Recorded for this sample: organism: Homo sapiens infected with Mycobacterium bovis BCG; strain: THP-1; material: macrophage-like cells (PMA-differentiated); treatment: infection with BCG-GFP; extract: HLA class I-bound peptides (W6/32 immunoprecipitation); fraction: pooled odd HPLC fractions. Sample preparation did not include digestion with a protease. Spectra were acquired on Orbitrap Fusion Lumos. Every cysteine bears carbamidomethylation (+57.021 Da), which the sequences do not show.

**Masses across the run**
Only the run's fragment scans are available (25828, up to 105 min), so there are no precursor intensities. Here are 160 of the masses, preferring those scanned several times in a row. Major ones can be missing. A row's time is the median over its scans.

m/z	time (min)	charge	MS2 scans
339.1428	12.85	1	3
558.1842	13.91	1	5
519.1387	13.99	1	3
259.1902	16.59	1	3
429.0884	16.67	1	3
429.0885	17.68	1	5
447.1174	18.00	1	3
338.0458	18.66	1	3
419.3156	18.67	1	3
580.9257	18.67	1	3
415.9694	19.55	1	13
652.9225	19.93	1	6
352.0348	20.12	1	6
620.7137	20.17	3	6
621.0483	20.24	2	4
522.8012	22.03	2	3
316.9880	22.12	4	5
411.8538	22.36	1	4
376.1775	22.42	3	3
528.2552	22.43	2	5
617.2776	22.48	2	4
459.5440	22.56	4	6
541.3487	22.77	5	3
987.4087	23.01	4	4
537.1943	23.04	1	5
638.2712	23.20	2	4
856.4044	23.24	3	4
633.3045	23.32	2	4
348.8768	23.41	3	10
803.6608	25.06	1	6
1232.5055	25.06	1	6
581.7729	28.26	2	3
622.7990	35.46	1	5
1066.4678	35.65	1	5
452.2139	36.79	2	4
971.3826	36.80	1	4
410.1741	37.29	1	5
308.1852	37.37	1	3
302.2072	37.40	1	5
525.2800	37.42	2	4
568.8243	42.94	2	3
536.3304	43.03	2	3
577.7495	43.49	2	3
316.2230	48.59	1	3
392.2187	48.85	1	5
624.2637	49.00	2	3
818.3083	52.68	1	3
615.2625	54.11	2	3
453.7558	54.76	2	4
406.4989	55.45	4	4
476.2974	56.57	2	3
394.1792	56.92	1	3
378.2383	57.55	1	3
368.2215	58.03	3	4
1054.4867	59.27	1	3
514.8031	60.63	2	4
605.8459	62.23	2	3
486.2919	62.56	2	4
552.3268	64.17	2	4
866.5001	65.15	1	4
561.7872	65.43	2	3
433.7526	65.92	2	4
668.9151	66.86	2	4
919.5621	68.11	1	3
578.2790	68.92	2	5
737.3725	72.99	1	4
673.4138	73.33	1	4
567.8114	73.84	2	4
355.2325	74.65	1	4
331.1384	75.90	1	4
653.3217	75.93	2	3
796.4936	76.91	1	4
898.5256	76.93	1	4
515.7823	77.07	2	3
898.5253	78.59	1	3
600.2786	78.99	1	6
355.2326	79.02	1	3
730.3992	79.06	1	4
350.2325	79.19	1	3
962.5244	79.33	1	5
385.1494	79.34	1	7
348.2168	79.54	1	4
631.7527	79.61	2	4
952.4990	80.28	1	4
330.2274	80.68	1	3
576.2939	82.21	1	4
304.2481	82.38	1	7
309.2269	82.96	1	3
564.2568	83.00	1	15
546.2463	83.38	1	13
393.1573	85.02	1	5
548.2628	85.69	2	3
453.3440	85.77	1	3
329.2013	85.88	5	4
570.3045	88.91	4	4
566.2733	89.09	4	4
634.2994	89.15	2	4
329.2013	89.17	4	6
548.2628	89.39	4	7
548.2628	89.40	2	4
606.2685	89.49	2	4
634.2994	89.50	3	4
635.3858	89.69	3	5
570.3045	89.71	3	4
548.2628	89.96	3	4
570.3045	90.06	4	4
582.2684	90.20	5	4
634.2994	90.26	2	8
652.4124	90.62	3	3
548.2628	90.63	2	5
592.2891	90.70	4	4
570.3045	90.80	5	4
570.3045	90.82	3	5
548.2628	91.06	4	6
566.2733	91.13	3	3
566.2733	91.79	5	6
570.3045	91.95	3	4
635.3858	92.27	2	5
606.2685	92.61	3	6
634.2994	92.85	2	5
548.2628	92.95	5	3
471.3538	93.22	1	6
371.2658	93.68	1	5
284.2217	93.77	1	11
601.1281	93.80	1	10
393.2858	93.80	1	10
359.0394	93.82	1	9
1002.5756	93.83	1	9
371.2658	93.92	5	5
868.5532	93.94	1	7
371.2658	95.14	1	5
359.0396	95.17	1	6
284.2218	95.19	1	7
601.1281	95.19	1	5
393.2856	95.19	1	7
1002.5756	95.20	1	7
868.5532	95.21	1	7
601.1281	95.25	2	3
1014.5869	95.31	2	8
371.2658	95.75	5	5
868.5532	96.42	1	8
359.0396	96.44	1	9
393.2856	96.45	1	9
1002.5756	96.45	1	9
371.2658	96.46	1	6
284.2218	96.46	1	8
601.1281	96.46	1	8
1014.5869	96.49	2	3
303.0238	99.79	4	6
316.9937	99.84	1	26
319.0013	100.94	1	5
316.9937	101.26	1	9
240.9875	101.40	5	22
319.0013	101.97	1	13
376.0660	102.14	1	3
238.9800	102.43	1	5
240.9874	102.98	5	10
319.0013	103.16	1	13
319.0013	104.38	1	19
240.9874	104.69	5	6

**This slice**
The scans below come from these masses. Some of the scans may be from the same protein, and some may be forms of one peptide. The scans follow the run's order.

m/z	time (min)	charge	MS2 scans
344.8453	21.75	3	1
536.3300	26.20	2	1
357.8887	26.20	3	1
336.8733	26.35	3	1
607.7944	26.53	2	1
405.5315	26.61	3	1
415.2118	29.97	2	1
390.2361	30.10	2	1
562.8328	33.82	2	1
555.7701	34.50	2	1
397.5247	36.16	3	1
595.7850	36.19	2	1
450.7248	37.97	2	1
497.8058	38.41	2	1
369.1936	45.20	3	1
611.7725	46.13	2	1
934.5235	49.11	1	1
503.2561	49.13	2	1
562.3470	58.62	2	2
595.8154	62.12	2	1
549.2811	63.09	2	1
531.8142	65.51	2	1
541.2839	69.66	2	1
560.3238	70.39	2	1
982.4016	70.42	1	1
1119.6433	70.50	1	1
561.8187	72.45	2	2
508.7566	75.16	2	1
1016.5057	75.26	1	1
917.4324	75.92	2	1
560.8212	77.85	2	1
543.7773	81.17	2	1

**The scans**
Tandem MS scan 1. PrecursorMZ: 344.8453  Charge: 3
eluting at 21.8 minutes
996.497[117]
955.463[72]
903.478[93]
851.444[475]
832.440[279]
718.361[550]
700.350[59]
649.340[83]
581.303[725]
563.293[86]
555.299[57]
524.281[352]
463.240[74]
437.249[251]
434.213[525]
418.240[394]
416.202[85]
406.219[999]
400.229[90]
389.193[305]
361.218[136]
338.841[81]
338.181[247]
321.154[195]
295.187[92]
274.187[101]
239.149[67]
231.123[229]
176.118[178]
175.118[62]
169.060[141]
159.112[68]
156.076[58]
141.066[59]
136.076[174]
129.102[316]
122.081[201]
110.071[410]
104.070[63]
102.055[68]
Peak annotations: 102.06 -> a1, 110.07 -> imm H, 136.08 -> imm Y, 169.06 -> b2-H2O, 321.15 -> y2-NH3, 338.18 -> y2, 338.84 -> parent-H2O³⁺, 400.23 -> internal-GSVR, 434.21 -> b4-H2O, 437.25 -> y3, 524.28 -> y4, 563.29 -> y5-H2O, 581.30 -> y5, 700.35 -> y6-H2O, 718.36 -> y6, 851.44 -> b8, 903.48 -> y8
Possible sequences:
- EGKHGSVRY [99%]

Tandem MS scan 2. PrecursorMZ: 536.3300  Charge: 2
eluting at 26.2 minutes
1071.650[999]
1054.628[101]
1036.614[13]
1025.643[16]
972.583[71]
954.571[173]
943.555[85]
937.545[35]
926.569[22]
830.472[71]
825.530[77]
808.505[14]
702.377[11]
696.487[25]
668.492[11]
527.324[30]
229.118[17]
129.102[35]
Peak annotations: 229.12 -> y2-H2O, 527.32 -> parent-H2O²⁺, 668.49 -> a6, 696.49 -> b6, 702.38 -> y6, 808.51 -> b7-NH3, 825.53 -> b7, 830.47 -> y7, 937.55 -> b8-NH3, 943.56 -> y8, 954.57 -> b8, 1071.65 -> parent
Possible sequences:
- KLKRAVEEV [99%]

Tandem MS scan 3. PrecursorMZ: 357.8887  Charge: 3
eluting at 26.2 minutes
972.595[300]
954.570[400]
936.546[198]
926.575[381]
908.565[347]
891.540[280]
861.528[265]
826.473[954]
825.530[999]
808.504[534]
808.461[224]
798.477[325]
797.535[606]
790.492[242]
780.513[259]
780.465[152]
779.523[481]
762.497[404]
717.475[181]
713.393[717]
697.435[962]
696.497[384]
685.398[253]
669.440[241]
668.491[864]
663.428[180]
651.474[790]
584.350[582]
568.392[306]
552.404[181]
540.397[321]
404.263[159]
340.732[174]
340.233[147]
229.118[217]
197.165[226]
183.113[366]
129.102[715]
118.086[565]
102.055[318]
The same neutral mass as scan 2, in a different charge state and at about the same time. Recurring here: scan 2's b6, b7 and b8.
Peak annotations: 102.06 -> imm E, 118.09 -> y1, 229.12 -> y2-H2O, 340.23 -> b6-NH3²⁺, 404.26 -> b7-H2O²⁺, 668.49 -> a6, 696.50 -> b6, 797.54 -> a7, 808.50 -> b7-NH3, 825.53 -> b7, 926.58 -> a8, 936.55 -> b8-H2O, 954.57 -> b8
Possible sequences:
- KLKRAVEEV [90%]

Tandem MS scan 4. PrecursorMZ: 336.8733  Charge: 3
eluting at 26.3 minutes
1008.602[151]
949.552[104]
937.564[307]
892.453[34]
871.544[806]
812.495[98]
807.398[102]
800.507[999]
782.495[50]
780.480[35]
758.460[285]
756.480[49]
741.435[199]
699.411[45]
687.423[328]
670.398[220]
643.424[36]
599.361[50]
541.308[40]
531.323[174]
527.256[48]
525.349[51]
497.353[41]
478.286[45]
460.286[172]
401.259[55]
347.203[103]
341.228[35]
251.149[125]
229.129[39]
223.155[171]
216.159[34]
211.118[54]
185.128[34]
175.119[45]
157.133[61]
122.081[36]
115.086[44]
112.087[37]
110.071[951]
Peak annotations: 110.07 -> imm H, 112.09 -> imm R-NH3, 157.13 -> internal-LA-CO, 185.13 -> internal-LA, 223.16 -> a2, 229.13 -> y2-NH3, 251.15 -> b2, 341.23 -> internal-LAR, 347.20 -> y3, 460.29 -> y4, 478.29 -> b4, 531.32 -> y5, 670.40 -> y6-NH3, 687.42 -> y6, 741.44 -> y7-NH3, 758.46 -> y7, 871.54 -> y8, 1008.60 -> parent
Possible sequences:
- HLARALTRA [99%]

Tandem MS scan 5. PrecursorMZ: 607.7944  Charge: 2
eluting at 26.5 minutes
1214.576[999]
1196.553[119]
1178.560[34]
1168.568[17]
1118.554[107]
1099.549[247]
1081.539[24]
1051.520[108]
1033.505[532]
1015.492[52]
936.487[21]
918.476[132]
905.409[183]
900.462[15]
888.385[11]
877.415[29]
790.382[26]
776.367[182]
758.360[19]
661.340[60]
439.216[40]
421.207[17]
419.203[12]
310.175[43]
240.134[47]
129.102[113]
Peak annotations: 310.18 -> y2, 419.20 -> b3, 421.21 -> y3-H2O, 439.22 -> y3, 661.34 -> b5, 758.36 -> b6-H2O, 776.37 -> b6, 877.42 -> a7, 888.39 -> b7-NH3, 905.41 -> b7, 1015.49 -> b8-H2O, 1033.51 -> b8, 1081.54 -> y8-H2O, 1099.55 -> y8, 1214.58 -> parent
Possible sequences:
- DFRNKDEKY [99%]

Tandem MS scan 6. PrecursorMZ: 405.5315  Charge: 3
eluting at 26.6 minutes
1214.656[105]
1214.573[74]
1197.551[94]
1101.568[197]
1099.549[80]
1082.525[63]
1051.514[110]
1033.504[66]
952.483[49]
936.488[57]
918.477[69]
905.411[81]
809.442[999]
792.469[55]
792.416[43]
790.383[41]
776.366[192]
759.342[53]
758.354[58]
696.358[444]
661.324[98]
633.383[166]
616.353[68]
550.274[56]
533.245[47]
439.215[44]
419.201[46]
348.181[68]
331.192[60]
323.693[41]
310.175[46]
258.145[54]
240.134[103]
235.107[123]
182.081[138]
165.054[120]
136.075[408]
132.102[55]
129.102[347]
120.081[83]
The same neutral mass as scan 5, at another charge and at about the same time. Recurring here: scan 5's b3, b6, b7, b8, y2, y3 and y8.
Peak annotations: 120.08 -> imm F, 136.08 -> imm Y, 182.08 -> y1, 235.11 -> a2, 310.18 -> y2, 419.20 -> b3, 439.22 -> y3, 533.25 -> b4, 550.27 -> y8²⁺, 758.35 -> b6-H2O, 759.34 -> b6-NH3, 776.37 -> b6, 905.41 -> b7, 952.48 -> y7, 1033.50 -> b8, 1082.53 -> y8-NH3, 1099.55 -> y8, 1214.57 -> parent
Possible sequences:
- DFRNKDEKY [99%]

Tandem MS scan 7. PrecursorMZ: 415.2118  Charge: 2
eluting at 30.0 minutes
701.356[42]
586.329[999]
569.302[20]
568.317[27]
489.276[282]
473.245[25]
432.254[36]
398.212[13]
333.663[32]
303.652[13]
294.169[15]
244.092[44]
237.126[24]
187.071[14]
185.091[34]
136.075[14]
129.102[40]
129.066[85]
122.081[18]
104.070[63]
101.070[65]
Peak annotations: 101.07 -> a2, 129.07 -> b2, 187.07 -> internal-AD, 244.09 -> b3, 398.21 -> internal-PGSR, 432.25 -> y4, 489.28 -> y5, 568.32 -> y6-H2O, 569.30 -> y6-NH3, 586.33 -> y6, 701.36 -> y7
Possible sequences:
- GADPGSRGL [98%]

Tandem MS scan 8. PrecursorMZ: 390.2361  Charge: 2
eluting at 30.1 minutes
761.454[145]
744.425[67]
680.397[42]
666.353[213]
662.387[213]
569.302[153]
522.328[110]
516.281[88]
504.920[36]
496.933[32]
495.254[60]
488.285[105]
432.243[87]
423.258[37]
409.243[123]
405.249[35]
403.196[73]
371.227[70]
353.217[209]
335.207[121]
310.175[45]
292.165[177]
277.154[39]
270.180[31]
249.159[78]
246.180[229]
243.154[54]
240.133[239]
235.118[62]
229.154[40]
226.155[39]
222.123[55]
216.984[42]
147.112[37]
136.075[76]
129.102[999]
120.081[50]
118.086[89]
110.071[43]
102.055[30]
Peak annotations: no ion series assigned
Possible sequences: none found

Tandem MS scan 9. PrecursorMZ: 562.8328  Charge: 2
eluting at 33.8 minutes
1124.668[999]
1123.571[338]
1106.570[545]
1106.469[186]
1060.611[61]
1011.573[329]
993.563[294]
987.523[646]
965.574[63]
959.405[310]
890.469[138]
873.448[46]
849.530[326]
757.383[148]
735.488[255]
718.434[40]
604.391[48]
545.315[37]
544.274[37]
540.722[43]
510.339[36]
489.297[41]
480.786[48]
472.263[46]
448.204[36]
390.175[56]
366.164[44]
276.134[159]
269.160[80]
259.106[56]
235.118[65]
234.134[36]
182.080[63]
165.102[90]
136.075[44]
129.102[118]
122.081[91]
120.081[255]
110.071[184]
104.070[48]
Peak annotations: 110.07 -> imm H, 120.08 -> imm F, 259.11 -> b2-NH3, 269.16 -> y2, 276.13 -> b2, 390.18 -> b3, 480.79 -> y8-NH3²⁺, 489.30 -> y8²⁺, 510.34 -> y4, 604.39 -> internal-PKKLH, 735.49 -> y6, 849.53 -> y7, 993.56 -> b8
Possible sequences:
- FQNPKKLHL [99%]

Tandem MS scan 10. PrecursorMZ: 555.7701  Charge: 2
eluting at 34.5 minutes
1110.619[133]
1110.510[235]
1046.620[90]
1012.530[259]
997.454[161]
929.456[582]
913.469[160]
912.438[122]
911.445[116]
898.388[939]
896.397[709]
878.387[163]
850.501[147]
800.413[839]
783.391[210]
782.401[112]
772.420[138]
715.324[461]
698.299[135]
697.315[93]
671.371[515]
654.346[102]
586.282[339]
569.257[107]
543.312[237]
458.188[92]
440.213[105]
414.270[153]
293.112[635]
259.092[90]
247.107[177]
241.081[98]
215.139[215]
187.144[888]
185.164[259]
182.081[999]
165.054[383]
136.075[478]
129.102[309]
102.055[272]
Peak annotations: 102.06 -> imm E, 136.08 -> imm Y, 182.08 -> y1, 187.14 -> a2, 215.14 -> b2, 241.08 -> internal-EE-H2O, 259.09 -> internal-EE, 293.11 -> y2-H2O, 414.27 -> b4, 458.19 -> internal-AEQE, 543.31 -> b5, 654.35 -> b6-NH3, 671.37 -> b6, 772.42 -> a7, 782.40 -> b7-H2O, 783.39 -> b7-NH3, 800.41 -> b7, 878.39 -> y7-H2O, 896.40 -> y7, 911.45 -> b8-H2O, 912.44 -> b8-NH3, 929.46 -> b8
Possible sequences:
- TLKAEQEEY [99%]

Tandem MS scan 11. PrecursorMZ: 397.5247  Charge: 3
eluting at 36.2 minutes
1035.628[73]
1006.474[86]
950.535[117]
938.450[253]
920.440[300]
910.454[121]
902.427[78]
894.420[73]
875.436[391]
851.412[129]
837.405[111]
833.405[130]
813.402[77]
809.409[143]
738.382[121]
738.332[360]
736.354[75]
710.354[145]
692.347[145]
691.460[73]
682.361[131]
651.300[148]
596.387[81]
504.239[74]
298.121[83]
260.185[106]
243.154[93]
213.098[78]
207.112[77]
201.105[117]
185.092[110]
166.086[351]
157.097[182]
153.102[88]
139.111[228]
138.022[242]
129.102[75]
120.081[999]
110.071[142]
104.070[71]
Peak annotations: 110.07 -> imm H, 120.08 -> imm F, 157.10 -> a2, 166.09 -> y1, 185.09 -> b2, 298.12 -> b3-H2O, 504.24 -> b9-H2O²⁺, 651.30 -> internal-PMHER, 738.33 -> b6, 738.38 -> y6, 809.41 -> a7, 837.41 -> b7, 875.44 -> y7, 910.45 -> a8, 920.44 -> b8-H2O, 938.45 -> b8, 1006.47 -> y8
Possible sequences:
- SPMHERVTSF [99%]

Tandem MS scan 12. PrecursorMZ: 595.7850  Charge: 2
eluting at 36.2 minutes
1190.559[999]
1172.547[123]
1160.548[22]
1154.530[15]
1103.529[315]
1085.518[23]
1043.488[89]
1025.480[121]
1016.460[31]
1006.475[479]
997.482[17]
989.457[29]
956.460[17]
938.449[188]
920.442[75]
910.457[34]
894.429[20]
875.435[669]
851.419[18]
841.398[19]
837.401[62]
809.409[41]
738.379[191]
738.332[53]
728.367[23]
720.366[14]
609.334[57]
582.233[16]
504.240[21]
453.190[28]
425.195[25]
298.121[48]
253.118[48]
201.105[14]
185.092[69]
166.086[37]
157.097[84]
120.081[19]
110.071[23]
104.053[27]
The same neutral mass as scan 11, at another charge and at about the same time. Shared peaks include scan 11's b2, b6, b7, b8, y1, y6, y7 and y8.
Peak annotations: 104.05 -> imm M, 110.07 -> imm H, 120.08 -> imm F, 157.10 -> a2, 166.09 -> y1, 185.09 -> b2, 253.12 -> y2, 298.12 -> b3-H2O, 425.20 -> a4, 453.19 -> b4, 504.24 -> b9-H2O²⁺, 582.23 -> b5, 609.33 -> y5, 720.37 -> y6-H2O, 738.33 -> b6, 738.38 -> y6, 809.41 -> a7, 837.40 -> b7, 875.44 -> y7, 910.46 -> a8, 920.44 -> b8-H2O, 938.45 -> b8, 989.46 -> y8-NH3, 997.48 -> a9, 1006.48 -> y8, 1025.48 -> b9, 1085.52 -> y9-H2O, 1103.53 -> y9, 1190.56 -> parent
Possible sequences:
- SPMHERVTSF [99%]

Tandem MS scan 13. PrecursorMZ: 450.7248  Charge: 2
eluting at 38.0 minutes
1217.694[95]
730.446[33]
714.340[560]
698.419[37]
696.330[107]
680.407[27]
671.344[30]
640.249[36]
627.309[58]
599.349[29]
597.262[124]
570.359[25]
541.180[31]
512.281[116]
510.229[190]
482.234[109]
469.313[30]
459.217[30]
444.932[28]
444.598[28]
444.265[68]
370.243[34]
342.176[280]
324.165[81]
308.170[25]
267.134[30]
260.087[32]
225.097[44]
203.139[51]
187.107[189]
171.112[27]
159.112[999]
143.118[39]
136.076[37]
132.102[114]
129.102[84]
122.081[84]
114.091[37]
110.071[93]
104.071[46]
Peak annotations: 110.07 -> imm H, 159.11 -> a2, 187.11 -> b2, 225.10 -> internal-HS, 260.09 -> internal-SDG, 308.17 -> internal-GIH, 324.17 -> y3-H2O, 342.18 -> y3, 512.28 -> y5, 627.31 -> y6, 696.33 -> b7, 714.34 -> y7
Possible sequences:
- SVSDGIHSV [99%]
Likely co-fragmented peptide: VAKAVTQAL (2+), giving 132.10 -> y1, 171.11 -> b2, 203.14 -> y2, 370.24 -> b4, 469.31 -> b5, 570.36 -> b6, 698.42 -> b7, 730.45 -> y7

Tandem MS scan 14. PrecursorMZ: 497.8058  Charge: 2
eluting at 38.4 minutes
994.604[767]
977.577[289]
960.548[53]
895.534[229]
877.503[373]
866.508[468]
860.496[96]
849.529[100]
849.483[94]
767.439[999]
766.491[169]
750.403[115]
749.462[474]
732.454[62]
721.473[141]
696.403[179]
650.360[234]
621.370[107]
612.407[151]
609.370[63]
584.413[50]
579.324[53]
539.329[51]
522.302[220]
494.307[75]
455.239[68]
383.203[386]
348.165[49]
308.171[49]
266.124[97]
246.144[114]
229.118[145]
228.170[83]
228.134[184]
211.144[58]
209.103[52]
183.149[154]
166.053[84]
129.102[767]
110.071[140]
Peak annotations: 110.07 -> imm H, 211.14 -> b2-NH3, 228.13 -> y2-H2O, 228.17 -> b2, 229.12 -> y2-NH3, 246.14 -> y2, 266.12 -> internal-HQ, 383.20 -> y3, 584.41 -> a6, 609.37 -> y5, 612.41 -> b6, 696.40 -> y6, 721.47 -> a7, 749.46 -> b7, 767.44 -> y7, 849.48 -> y8-NH3, 860.50 -> b8-NH3, 866.51 -> y8, 994.60 -> parent
Possible sequences:
- KVASLLHQV [99%]

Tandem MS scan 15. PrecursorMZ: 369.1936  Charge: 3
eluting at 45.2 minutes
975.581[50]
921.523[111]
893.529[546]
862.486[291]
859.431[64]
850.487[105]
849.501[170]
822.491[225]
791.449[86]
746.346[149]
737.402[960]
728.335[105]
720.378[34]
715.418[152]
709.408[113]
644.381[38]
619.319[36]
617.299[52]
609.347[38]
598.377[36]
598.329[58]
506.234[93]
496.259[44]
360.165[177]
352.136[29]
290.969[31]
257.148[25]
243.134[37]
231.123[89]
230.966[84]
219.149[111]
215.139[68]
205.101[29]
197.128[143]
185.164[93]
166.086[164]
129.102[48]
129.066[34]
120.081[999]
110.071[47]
Peak annotations: 110.07 -> imm H, 120.08 -> imm F, 166.09 -> y1, 219.15 -> a2, 360.17 -> y3, 617.30 -> y5, 728.34 -> y6-H2O, 746.35 -> y6, 859.43 -> y7
Possible sequences:
- FVIEEKHGF [98%]

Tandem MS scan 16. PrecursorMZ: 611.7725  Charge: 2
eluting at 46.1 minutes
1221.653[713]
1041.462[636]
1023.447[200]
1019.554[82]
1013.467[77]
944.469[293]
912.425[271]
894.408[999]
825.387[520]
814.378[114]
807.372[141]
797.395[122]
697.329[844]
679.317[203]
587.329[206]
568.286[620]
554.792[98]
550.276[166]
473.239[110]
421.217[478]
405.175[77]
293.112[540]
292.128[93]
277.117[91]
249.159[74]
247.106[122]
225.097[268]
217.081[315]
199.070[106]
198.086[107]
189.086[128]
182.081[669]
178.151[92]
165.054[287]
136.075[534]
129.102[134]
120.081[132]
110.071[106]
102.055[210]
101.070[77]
Peak annotations: 101.07 -> imm Q, 102.06 -> imm E, 110.07 -> imm H, 120.08 -> imm F, 136.08 -> imm Y, 182.08 -> y1, 189.09 -> internal-SE-CO, 199.07 -> internal-SE-H2O, 217.08 -> internal-SE, 225.10 -> b2, 277.12 -> internal-FE, 293.11 -> y2-H2O, 405.18 -> internal-FEQ, 421.22 -> b4, 473.24 -> internal-PVFE, 550.28 -> b5-H2O, 568.29 -> b5, 679.32 -> b6-H2O, 697.33 -> b6, 797.40 -> a7, 807.37 -> b7-H2O, 825.39 -> b7, 894.41 -> b8-H2O, 912.43 -> b8, 1013.47 -> a9, 1023.45 -> b9-H2O, 1041.46 -> b9
Possible sequences:
- HSPVFEQSEY [99%]

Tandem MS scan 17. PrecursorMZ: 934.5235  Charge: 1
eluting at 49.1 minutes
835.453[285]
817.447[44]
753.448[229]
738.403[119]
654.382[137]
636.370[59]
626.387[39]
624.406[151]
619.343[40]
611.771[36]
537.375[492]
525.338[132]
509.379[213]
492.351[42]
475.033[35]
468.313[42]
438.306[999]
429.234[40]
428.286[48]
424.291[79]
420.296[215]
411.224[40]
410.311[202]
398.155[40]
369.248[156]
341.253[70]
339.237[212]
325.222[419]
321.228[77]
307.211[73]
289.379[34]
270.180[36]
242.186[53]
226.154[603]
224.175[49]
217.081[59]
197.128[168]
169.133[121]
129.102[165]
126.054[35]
Peak annotations: 169.13 -> a2, 197.13 -> b2, 217.08 -> internal-SE, 226.15 -> internal-PK, 242.19 -> internal-KL, 325.22 -> b3, 339.24 -> internal-PKL, 341.25 -> internal-KLV, 398.16 -> y3, 410.31 -> a4, 420.30 -> b4-H2O, 428.29 -> internal-KLVS, 429.23 -> internal-LVSE, 438.31 -> b4, 509.38 -> a5, 525.34 -> internal-PKLVS, 537.38 -> b5, 624.41 -> b6, 654.38 -> internal-PKLVSE, 738.40 -> y6, 753.45 -> b7, 817.45 -> y7-H2O, 835.45 -> y7
Possible sequences:
- VPKLVSEY [99%]

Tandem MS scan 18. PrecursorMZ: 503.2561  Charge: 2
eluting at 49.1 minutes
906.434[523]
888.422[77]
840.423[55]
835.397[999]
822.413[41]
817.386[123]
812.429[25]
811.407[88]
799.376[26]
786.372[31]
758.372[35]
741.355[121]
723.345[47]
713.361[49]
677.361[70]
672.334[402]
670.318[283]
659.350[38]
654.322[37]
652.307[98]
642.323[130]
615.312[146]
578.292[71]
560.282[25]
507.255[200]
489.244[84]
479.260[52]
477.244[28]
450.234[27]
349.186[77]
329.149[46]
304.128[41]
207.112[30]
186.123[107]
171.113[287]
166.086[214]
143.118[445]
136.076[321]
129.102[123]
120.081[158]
Peak annotations: 120.08 -> imm F, 136.08 -> imm Y, 143.12 -> a2, 166.09 -> y1, 171.11 -> b2, 186.12 -> internal-GK, 329.15 -> y2, 349.19 -> internal-YGK, 450.23 -> internal-KGTY, 615.31 -> y5, 654.32 -> y6-H2O, 659.35 -> b7-H2O, 672.33 -> y6, 677.36 -> b7, 812.43 -> a8, 817.39 -> y7-H2O, 822.41 -> b8-H2O, 835.40 -> y7, 840.42 -> b8, 888.42 -> y8-H2O, 906.43 -> y8
Possible sequences:
- VAYGKGTYF [99%]

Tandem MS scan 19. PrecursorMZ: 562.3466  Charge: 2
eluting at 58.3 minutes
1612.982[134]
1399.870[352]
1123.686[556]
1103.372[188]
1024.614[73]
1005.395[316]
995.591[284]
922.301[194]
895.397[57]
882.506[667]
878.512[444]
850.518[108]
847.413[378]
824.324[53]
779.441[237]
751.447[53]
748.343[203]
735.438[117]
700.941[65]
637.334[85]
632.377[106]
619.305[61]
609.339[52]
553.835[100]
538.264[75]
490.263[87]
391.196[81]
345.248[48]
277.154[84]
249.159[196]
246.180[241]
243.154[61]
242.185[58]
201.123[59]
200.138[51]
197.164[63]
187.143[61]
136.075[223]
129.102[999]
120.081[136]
Peak annotations: 120.08 -> imm F, 242.19 -> b2, 246.18 -> y2, 345.25 -> y3, 391.20 -> internal-FSGV, 553.84 -> parent-NH3²⁺, 632.38 -> b6, 735.44 -> y7, 751.45 -> a7, 779.44 -> b7, 850.52 -> a8, 878.51 -> b8, 882.51 -> y8, 995.59 -> y9, 1123.69 -> parent
Possible sequences:
- KIFSGVFVKV [99%]

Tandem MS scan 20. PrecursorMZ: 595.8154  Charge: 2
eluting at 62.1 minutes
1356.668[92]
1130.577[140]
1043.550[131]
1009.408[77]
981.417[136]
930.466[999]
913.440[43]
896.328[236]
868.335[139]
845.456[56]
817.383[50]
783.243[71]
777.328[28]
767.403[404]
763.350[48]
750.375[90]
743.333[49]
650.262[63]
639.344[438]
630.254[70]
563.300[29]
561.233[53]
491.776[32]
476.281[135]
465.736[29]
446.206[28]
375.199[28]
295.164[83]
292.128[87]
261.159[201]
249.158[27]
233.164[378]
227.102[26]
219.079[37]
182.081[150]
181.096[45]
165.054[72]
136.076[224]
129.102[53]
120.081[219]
Peak annotations: 120.08 -> imm F, 136.08 -> imm Y, 233.16 -> a2, 261.16 -> b2, 292.13 -> internal-YQ, 375.20 -> y6-H2O²⁺, 465.74 -> y7²⁺, 476.28 -> y4, 639.34 -> y5, 750.38 -> y6-NH3, 767.40 -> y6, 913.44 -> y7-NH3, 930.47 -> y7, 1043.55 -> y8
Possible sequences:
- FLYQYSTRL [99%]

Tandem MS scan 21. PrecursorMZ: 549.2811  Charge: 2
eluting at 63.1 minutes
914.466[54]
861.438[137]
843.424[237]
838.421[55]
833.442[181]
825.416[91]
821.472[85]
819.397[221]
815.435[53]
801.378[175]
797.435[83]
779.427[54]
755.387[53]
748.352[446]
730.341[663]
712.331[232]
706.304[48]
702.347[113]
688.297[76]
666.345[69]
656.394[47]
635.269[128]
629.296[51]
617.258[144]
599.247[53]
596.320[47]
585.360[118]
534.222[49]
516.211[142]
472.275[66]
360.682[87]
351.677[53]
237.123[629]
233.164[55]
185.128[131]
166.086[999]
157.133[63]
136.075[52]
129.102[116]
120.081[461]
Peak annotations: 120.08 -> imm F, 157.13 -> internal-IA-CO, 166.09 -> y1, 185.13 -> internal-IA, 237.12 -> y2, 472.28 -> internal-KETI, 516.21 -> b4-H2O, 534.22 -> b4, 617.26 -> b5-H2O, 635.27 -> b5, 730.34 -> b6-H2O, 748.35 -> b6, 797.44 -> b7-CH4SO, 821.47 -> y7, 833.44 -> a7, 843.42 -> b7-H2O, 861.44 -> b7, 914.47 -> b8-H2O
Possible sequences:
- EM[Oxidation]KETIIAF [99%]

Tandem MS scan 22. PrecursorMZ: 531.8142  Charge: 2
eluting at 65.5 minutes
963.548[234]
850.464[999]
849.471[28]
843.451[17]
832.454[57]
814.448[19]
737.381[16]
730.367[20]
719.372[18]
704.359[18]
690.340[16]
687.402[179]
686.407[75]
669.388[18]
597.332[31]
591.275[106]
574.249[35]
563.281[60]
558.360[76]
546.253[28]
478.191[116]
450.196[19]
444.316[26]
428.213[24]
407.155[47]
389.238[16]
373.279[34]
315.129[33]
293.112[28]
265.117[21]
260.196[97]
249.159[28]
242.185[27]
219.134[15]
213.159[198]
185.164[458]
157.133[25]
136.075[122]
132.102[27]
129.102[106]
Peak annotations: 132.10 -> y1, 136.08 -> imm Y, 185.16 -> a2, 213.16 -> b2, 242.19 -> y2-H2O, 260.20 -> y2, 265.12 -> internal-YE-CO, 293.11 -> internal-YE, 315.13 -> internal-ENA, 373.28 -> y3, 407.16 -> internal-YEN, 428.21 -> internal-ENAL, 444.32 -> y4, 478.19 -> internal-YENA, 558.36 -> y5, 669.39 -> y6-H2O, 687.40 -> y6, 690.34 -> b6, 832.45 -> y7-H2O, 850.46 -> y7, 963.55 -> y8
Possible sequences:
- VLYENALKL [99%]

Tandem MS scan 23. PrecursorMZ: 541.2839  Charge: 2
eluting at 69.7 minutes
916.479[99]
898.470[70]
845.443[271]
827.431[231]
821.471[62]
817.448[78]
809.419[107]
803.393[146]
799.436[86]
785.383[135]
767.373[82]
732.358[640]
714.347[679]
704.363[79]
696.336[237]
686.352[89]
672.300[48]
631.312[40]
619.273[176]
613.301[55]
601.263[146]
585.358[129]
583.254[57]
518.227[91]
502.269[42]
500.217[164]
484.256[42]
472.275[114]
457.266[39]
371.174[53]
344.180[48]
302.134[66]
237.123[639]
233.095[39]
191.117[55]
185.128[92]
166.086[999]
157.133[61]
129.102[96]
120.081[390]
Compared with scan 21, this peptide measures about 15.99 Da lighter. Shared peaks include that scan's y1, y2 and y7. Moved by the same mass: scan 21's b4 to 518.23, b5 to 619.27, b6 to 732.36, b7 to 845.44.
Peak annotations: 120.08 -> imm F, 157.13 -> internal-IA-CO, 166.09 -> y1, 185.13 -> internal-IA, 233.10 -> a2, 237.12 -> y2, 344.18 -> internal-ETI, 371.17 -> b3-H2O, 457.27 -> internal-ETII, 472.28 -> internal-KETI, 500.22 -> b4-H2O, 518.23 -> b4, 601.26 -> b5-H2O, 619.27 -> b5, 704.36 -> a6, 714.35 -> b6-H2O, 732.36 -> b6, 817.45 -> a7, 821.47 -> y7, 827.43 -> b7-H2O, 845.44 -> b7, 898.47 -> b8-H2O, 916.48 -> b8
Possible sequences:
- EMKETIIAF [99%]

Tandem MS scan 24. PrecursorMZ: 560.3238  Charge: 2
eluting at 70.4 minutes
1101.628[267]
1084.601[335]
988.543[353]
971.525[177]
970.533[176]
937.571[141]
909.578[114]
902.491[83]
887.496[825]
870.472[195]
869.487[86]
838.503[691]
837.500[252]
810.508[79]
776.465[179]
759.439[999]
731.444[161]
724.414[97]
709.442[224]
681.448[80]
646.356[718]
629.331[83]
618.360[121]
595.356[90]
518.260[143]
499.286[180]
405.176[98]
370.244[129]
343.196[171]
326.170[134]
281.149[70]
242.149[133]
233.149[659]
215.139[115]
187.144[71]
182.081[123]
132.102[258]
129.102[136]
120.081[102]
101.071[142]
Peak annotations: 101.07 -> imm Q, 120.08 -> imm F, 132.10 -> y1, 215.14 -> y2-H2O, 233.15 -> y2, 242.15 -> internal-LQ, 343.20 -> y3-H2O, 370.24 -> b3, 405.18 -> internal-QEF, 499.29 -> b4, 518.26 -> internal-LQEF, 618.36 -> a5, 629.33 -> b5-NH3, 646.36 -> b5, 731.44 -> a6, 759.44 -> b6, 869.49 -> b7-H2O, 870.47 -> b7-NH3, 887.50 -> b7, 970.53 -> b8-H2O, 971.53 -> b8-NH3, 988.54 -> b8
Possible sequences:
- KLQEFLQTL [99%]

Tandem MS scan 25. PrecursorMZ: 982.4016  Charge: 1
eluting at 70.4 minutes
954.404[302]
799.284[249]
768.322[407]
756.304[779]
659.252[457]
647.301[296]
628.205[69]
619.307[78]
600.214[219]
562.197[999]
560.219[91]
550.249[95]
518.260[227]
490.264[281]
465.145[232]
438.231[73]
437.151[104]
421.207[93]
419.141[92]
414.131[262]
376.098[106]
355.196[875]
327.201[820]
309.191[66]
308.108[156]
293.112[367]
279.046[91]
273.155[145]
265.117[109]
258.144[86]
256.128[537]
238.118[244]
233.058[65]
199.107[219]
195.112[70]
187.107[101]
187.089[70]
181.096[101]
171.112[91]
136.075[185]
Peak annotations: 421.21 -> b4, 465.15 -> y4, 490.26 -> a5, 518.26 -> b5, 562.20 -> y5, 619.31 -> b6
Possible sequences:
- ATFTPTDDD [85%]

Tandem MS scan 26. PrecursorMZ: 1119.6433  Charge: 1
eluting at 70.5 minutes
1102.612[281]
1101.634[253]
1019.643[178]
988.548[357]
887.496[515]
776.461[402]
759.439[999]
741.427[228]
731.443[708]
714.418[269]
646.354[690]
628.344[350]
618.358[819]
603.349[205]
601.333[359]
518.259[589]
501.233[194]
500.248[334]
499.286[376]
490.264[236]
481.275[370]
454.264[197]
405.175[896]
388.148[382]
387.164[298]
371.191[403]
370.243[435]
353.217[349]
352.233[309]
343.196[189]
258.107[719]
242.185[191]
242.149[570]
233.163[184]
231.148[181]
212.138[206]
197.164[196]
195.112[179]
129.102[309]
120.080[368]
The same neutral mass as scan 24, in a different charge state and at about the same time. The peaks in common include that scan's b3, b4, b5, b6, b7 and b8.
Peak annotations: 120.08 -> imm F, 242.19 -> b2, 343.20 -> y3-H2O, 370.24 -> b3, 371.19 -> internal-LQE, 387.16 -> internal-QEF-H2O, 405.18 -> internal-QEF, 481.28 -> b4-H2O, 490.26 -> internal-FLQT, 499.29 -> b4, 518.26 -> internal-LQEF, 603.35 -> y5-H2O, 618.36 -> a5, 628.34 -> b5-H2O, 646.35 -> b5, 731.44 -> a6, 741.43 -> b6-H2O, 759.44 -> b6, 887.50 -> b7, 988.55 -> b8, 1101.63 -> parent-H2O, 1102.61 -> parent-NH3
Possible sequences:
- KLQEFLQTL [99%]

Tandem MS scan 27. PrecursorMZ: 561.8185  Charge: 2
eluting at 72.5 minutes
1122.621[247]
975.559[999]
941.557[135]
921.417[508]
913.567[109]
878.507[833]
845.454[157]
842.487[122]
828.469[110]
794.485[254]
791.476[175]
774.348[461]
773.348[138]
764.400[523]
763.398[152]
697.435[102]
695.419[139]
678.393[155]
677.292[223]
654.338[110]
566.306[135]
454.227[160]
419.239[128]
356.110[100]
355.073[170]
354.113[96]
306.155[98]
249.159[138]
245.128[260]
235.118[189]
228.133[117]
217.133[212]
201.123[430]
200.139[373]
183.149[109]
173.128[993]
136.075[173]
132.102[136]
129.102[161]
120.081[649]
Peak annotations: 120.08 -> imm F, 136.08 -> imm Y, 217.13 -> a2, 245.13 -> b2, 678.39 -> y5, 695.42 -> internal-PSLQRL, 791.48 -> y6, 842.49 -> b7, 878.51 -> y7, 941.56 -> b8, 975.56 -> y8, 1122.62 -> parent
Possible sequences:
- FPSLQRLVY [99%]

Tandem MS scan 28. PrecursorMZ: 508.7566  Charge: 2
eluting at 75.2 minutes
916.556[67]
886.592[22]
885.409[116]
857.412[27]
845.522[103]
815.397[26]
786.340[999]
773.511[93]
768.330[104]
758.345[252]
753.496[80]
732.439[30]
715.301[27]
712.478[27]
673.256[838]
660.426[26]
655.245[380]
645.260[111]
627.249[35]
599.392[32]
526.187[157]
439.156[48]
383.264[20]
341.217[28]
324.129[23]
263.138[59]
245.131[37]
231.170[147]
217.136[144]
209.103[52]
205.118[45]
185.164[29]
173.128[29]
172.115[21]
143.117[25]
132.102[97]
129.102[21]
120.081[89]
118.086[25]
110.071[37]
Peak annotations: 110.07 -> imm H, 120.08 -> imm F, 132.10 -> y1, 209.10 -> b2, 231.17 -> y2, 324.13 -> b3, 439.16 -> b4, 526.19 -> b5, 645.26 -> a6, 655.25 -> b6-H2O, 673.26 -> b6, 758.35 -> a7, 768.33 -> b7-H2O, 786.34 -> b7, 857.41 -> a8, 885.41 -> b8
Possible sequences:
- HADDSFLVL [99%]

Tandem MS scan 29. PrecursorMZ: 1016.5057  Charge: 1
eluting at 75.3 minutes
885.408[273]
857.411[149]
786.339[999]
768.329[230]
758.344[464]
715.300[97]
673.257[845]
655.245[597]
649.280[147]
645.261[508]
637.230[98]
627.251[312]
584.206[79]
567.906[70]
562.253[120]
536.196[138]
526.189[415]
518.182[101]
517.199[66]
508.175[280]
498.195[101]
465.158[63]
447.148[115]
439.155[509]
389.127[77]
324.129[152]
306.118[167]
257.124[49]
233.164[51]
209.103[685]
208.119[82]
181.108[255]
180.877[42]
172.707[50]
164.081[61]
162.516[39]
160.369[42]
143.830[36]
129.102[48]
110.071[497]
The same neutral mass as scan 28, at another charge and at about the same time. Recurring here: scan 28's b2, b3, b4, b5, b6, b7 and b8.
Peak annotations: 110.07 -> imm H, 181.11 -> a2, 209.10 -> b2, 324.13 -> b3, 389.13 -> internal-ADDS, 439.16 -> b4, 465.16 -> internal-DDSF, 498.20 -> a5, 508.18 -> b5-H2O, 526.19 -> b5, 645.26 -> a6, 655.25 -> b6-H2O, 673.26 -> b6, 758.34 -> a7, 768.33 -> b7-H2O, 786.34 -> b7, 857.41 -> a8, 885.41 -> b8
Possible sequences:
- HADDSFLVL [99%]

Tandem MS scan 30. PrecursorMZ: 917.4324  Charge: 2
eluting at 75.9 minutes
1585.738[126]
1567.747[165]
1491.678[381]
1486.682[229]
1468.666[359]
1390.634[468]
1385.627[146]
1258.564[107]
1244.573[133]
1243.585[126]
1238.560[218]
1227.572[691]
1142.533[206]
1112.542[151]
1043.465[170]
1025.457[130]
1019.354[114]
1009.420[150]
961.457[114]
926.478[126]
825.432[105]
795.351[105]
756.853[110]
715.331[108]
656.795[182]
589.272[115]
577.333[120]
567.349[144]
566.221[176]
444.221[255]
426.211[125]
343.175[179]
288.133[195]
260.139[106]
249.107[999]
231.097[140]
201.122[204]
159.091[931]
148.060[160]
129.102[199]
Peak annotations: 129.10 -> a2, 148.06 -> y1, 159.09 -> imm W, 201.12 -> internal-TV, 231.10 -> y2-H2O, 249.11 -> y2, 260.14 -> internal-WT-CO, 288.13 -> internal-WT, 343.18 -> b3, 426.21 -> b4-H2O, 444.22 -> b4, 566.22 -> internal-WTYD, 589.27 -> b5-H2O, 825.43 -> y7, 926.48 -> y8, 1009.42 -> b9, 1112.54 -> y10, 1227.57 -> y11, 1238.56 -> b11, 1385.63 -> b12, 1390.63 -> y12, 1468.67 -> b13-H2O, 1486.68 -> b13, 1491.68 -> y13, 1567.75 -> b14-H2O, 1585.74 -> b14
Possible sequences:
- GVWTYDDATKTFTVTE [99%]

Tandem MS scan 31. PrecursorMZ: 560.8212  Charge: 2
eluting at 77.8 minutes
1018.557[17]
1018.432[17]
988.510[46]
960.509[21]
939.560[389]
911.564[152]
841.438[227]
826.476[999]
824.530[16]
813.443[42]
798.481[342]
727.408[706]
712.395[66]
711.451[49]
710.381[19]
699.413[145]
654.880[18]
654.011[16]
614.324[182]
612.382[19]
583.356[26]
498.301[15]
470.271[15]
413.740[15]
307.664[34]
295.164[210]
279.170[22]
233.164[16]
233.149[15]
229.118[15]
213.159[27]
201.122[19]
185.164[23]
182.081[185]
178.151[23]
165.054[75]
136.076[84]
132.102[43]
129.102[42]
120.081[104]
Peak annotations: 136.08 -> imm Y, 182.08 -> y1, 185.16 -> internal-LV-CO, 201.12 -> a2, 213.16 -> internal-LV, 229.12 -> b2, 295.16 -> y2, 307.66 -> b5²⁺, 413.74 -> b7²⁺, 614.32 -> b5, 699.41 -> a6, 710.38 -> b6-NH3, 727.41 -> b6, 798.48 -> a7, 826.48 -> b7, 911.56 -> a8, 939.56 -> b8
Possible sequences:
- DLRTQLVLY [99%]

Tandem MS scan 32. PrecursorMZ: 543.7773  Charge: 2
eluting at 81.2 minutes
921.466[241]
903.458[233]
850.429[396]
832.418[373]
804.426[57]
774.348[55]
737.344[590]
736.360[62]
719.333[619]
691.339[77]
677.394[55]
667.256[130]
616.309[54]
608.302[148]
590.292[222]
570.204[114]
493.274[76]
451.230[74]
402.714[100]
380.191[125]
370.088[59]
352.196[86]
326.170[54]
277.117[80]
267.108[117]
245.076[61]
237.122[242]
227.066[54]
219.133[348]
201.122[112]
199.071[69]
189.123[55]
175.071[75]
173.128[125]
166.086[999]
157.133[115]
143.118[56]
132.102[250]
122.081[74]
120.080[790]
Peak annotations: 120.08 -> imm F, 166.09 -> y1, 227.07 -> b2-H2O, 237.12 -> y2, 245.08 -> b2, 267.11 -> internal-HE, 380.19 -> internal-IHE, 451.23 -> internal-HEIA, 493.27 -> internal-LIHE, 590.29 -> b5-H2O, 608.30 -> b5, 616.31 -> y5, 719.33 -> b6-H2O, 737.34 -> b6, 832.42 -> b7-H2O, 850.43 -> b7, 903.46 -> b8-H2O, 921.47 -> b8
Possible sequences:
- EDLIHEIAF [99%]

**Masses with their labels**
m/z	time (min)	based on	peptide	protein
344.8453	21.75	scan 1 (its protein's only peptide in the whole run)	EGKHGSVRY	ARRDC2 (rests on one peptide)
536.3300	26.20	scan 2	KLKRAVEEV	QKI
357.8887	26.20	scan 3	KLKRAVEEV	QKI
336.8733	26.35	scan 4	HLARALTRA	PLBD2
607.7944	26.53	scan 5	DFRNKDEKY	HSPH1
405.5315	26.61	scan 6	DFRNKDEKY	HSPH1
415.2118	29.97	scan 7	GADPGSRGL	NCSTN
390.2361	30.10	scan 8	unknown	-
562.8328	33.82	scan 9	FQNPKKLHL	ASCC1
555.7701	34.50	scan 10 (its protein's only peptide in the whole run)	TLKAEQEEY	MYO1F (or a close relative) (rests on one peptide)
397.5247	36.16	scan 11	SPMHERVTSF	KIAA0930
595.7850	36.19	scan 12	SPMHERVTSF	KIAA0930
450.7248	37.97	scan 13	SVSDGIHSV	CELSR1
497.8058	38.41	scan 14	KVASLLHQV	TNIP2
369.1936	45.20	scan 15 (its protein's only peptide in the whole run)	FVIEEKHGF	ZMPSTE24 (rests on one peptide)
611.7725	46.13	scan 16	HSPVFEQSEY	CELSR1
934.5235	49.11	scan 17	VPKLVSEY	ADH5
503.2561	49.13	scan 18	VAYGKGTYF	PARP14
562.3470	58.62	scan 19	KIFSGVFVKV	RPL7L1
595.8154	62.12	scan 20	FLYQYSTRL	DERL1
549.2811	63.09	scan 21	EM[Oxidation]KETIIAF	EIF3B
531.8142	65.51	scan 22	VLYENALKL	FHOD1
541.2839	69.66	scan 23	EMKETIIAF	EIF3B
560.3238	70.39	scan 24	KLQEFLQTL	FANCI
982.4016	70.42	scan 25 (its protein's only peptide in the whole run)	ATFTPTDDD	Galactokinase (A0A1A0VEK5) (rests on one peptide)
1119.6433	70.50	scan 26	KLQEFLQTL	FANCI
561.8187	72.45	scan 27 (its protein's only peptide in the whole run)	FPSLQRLVY	NSUN5 (or a close relative) (rests on one peptide)
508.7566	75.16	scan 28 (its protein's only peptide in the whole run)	HADDSFLVL	PPM1K (rests on one peptide)
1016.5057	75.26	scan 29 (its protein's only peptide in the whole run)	HADDSFLVL	PPM1K (rests on one peptide)
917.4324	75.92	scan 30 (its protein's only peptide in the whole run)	GVWTYDDATKTFTVTE	spg of Streptococcus sp., a contaminant (rests on one peptide)
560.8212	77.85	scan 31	DLRTQLVLY	FHOD1
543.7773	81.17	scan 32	EDLIHEIAF	RPL7L1

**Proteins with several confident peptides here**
- Scans 13 and 16: 2 peptides of Cadherin EGF LAG seven-pass G-type receptor 1 (CELSR1, Q9NYQ6, Homo sapiens). These scans cover residues 349-358 and 1179-1187 of its 3014 residues.
- Scans 19 and 32: 2 peptides of Ribosomal protein uL30-like (RPL7L1, Q6DKI1, Homo sapiens). These scans cover residues 123-132 and 195-203 of its 255 residues.
- Scans 22 and 31: 2 peptides of FH1/FH2 domain-containing protein 1 (FHOD1, Q9Y613, Homo sapiens). These scans cover residues 322-336 of its 1164 residues.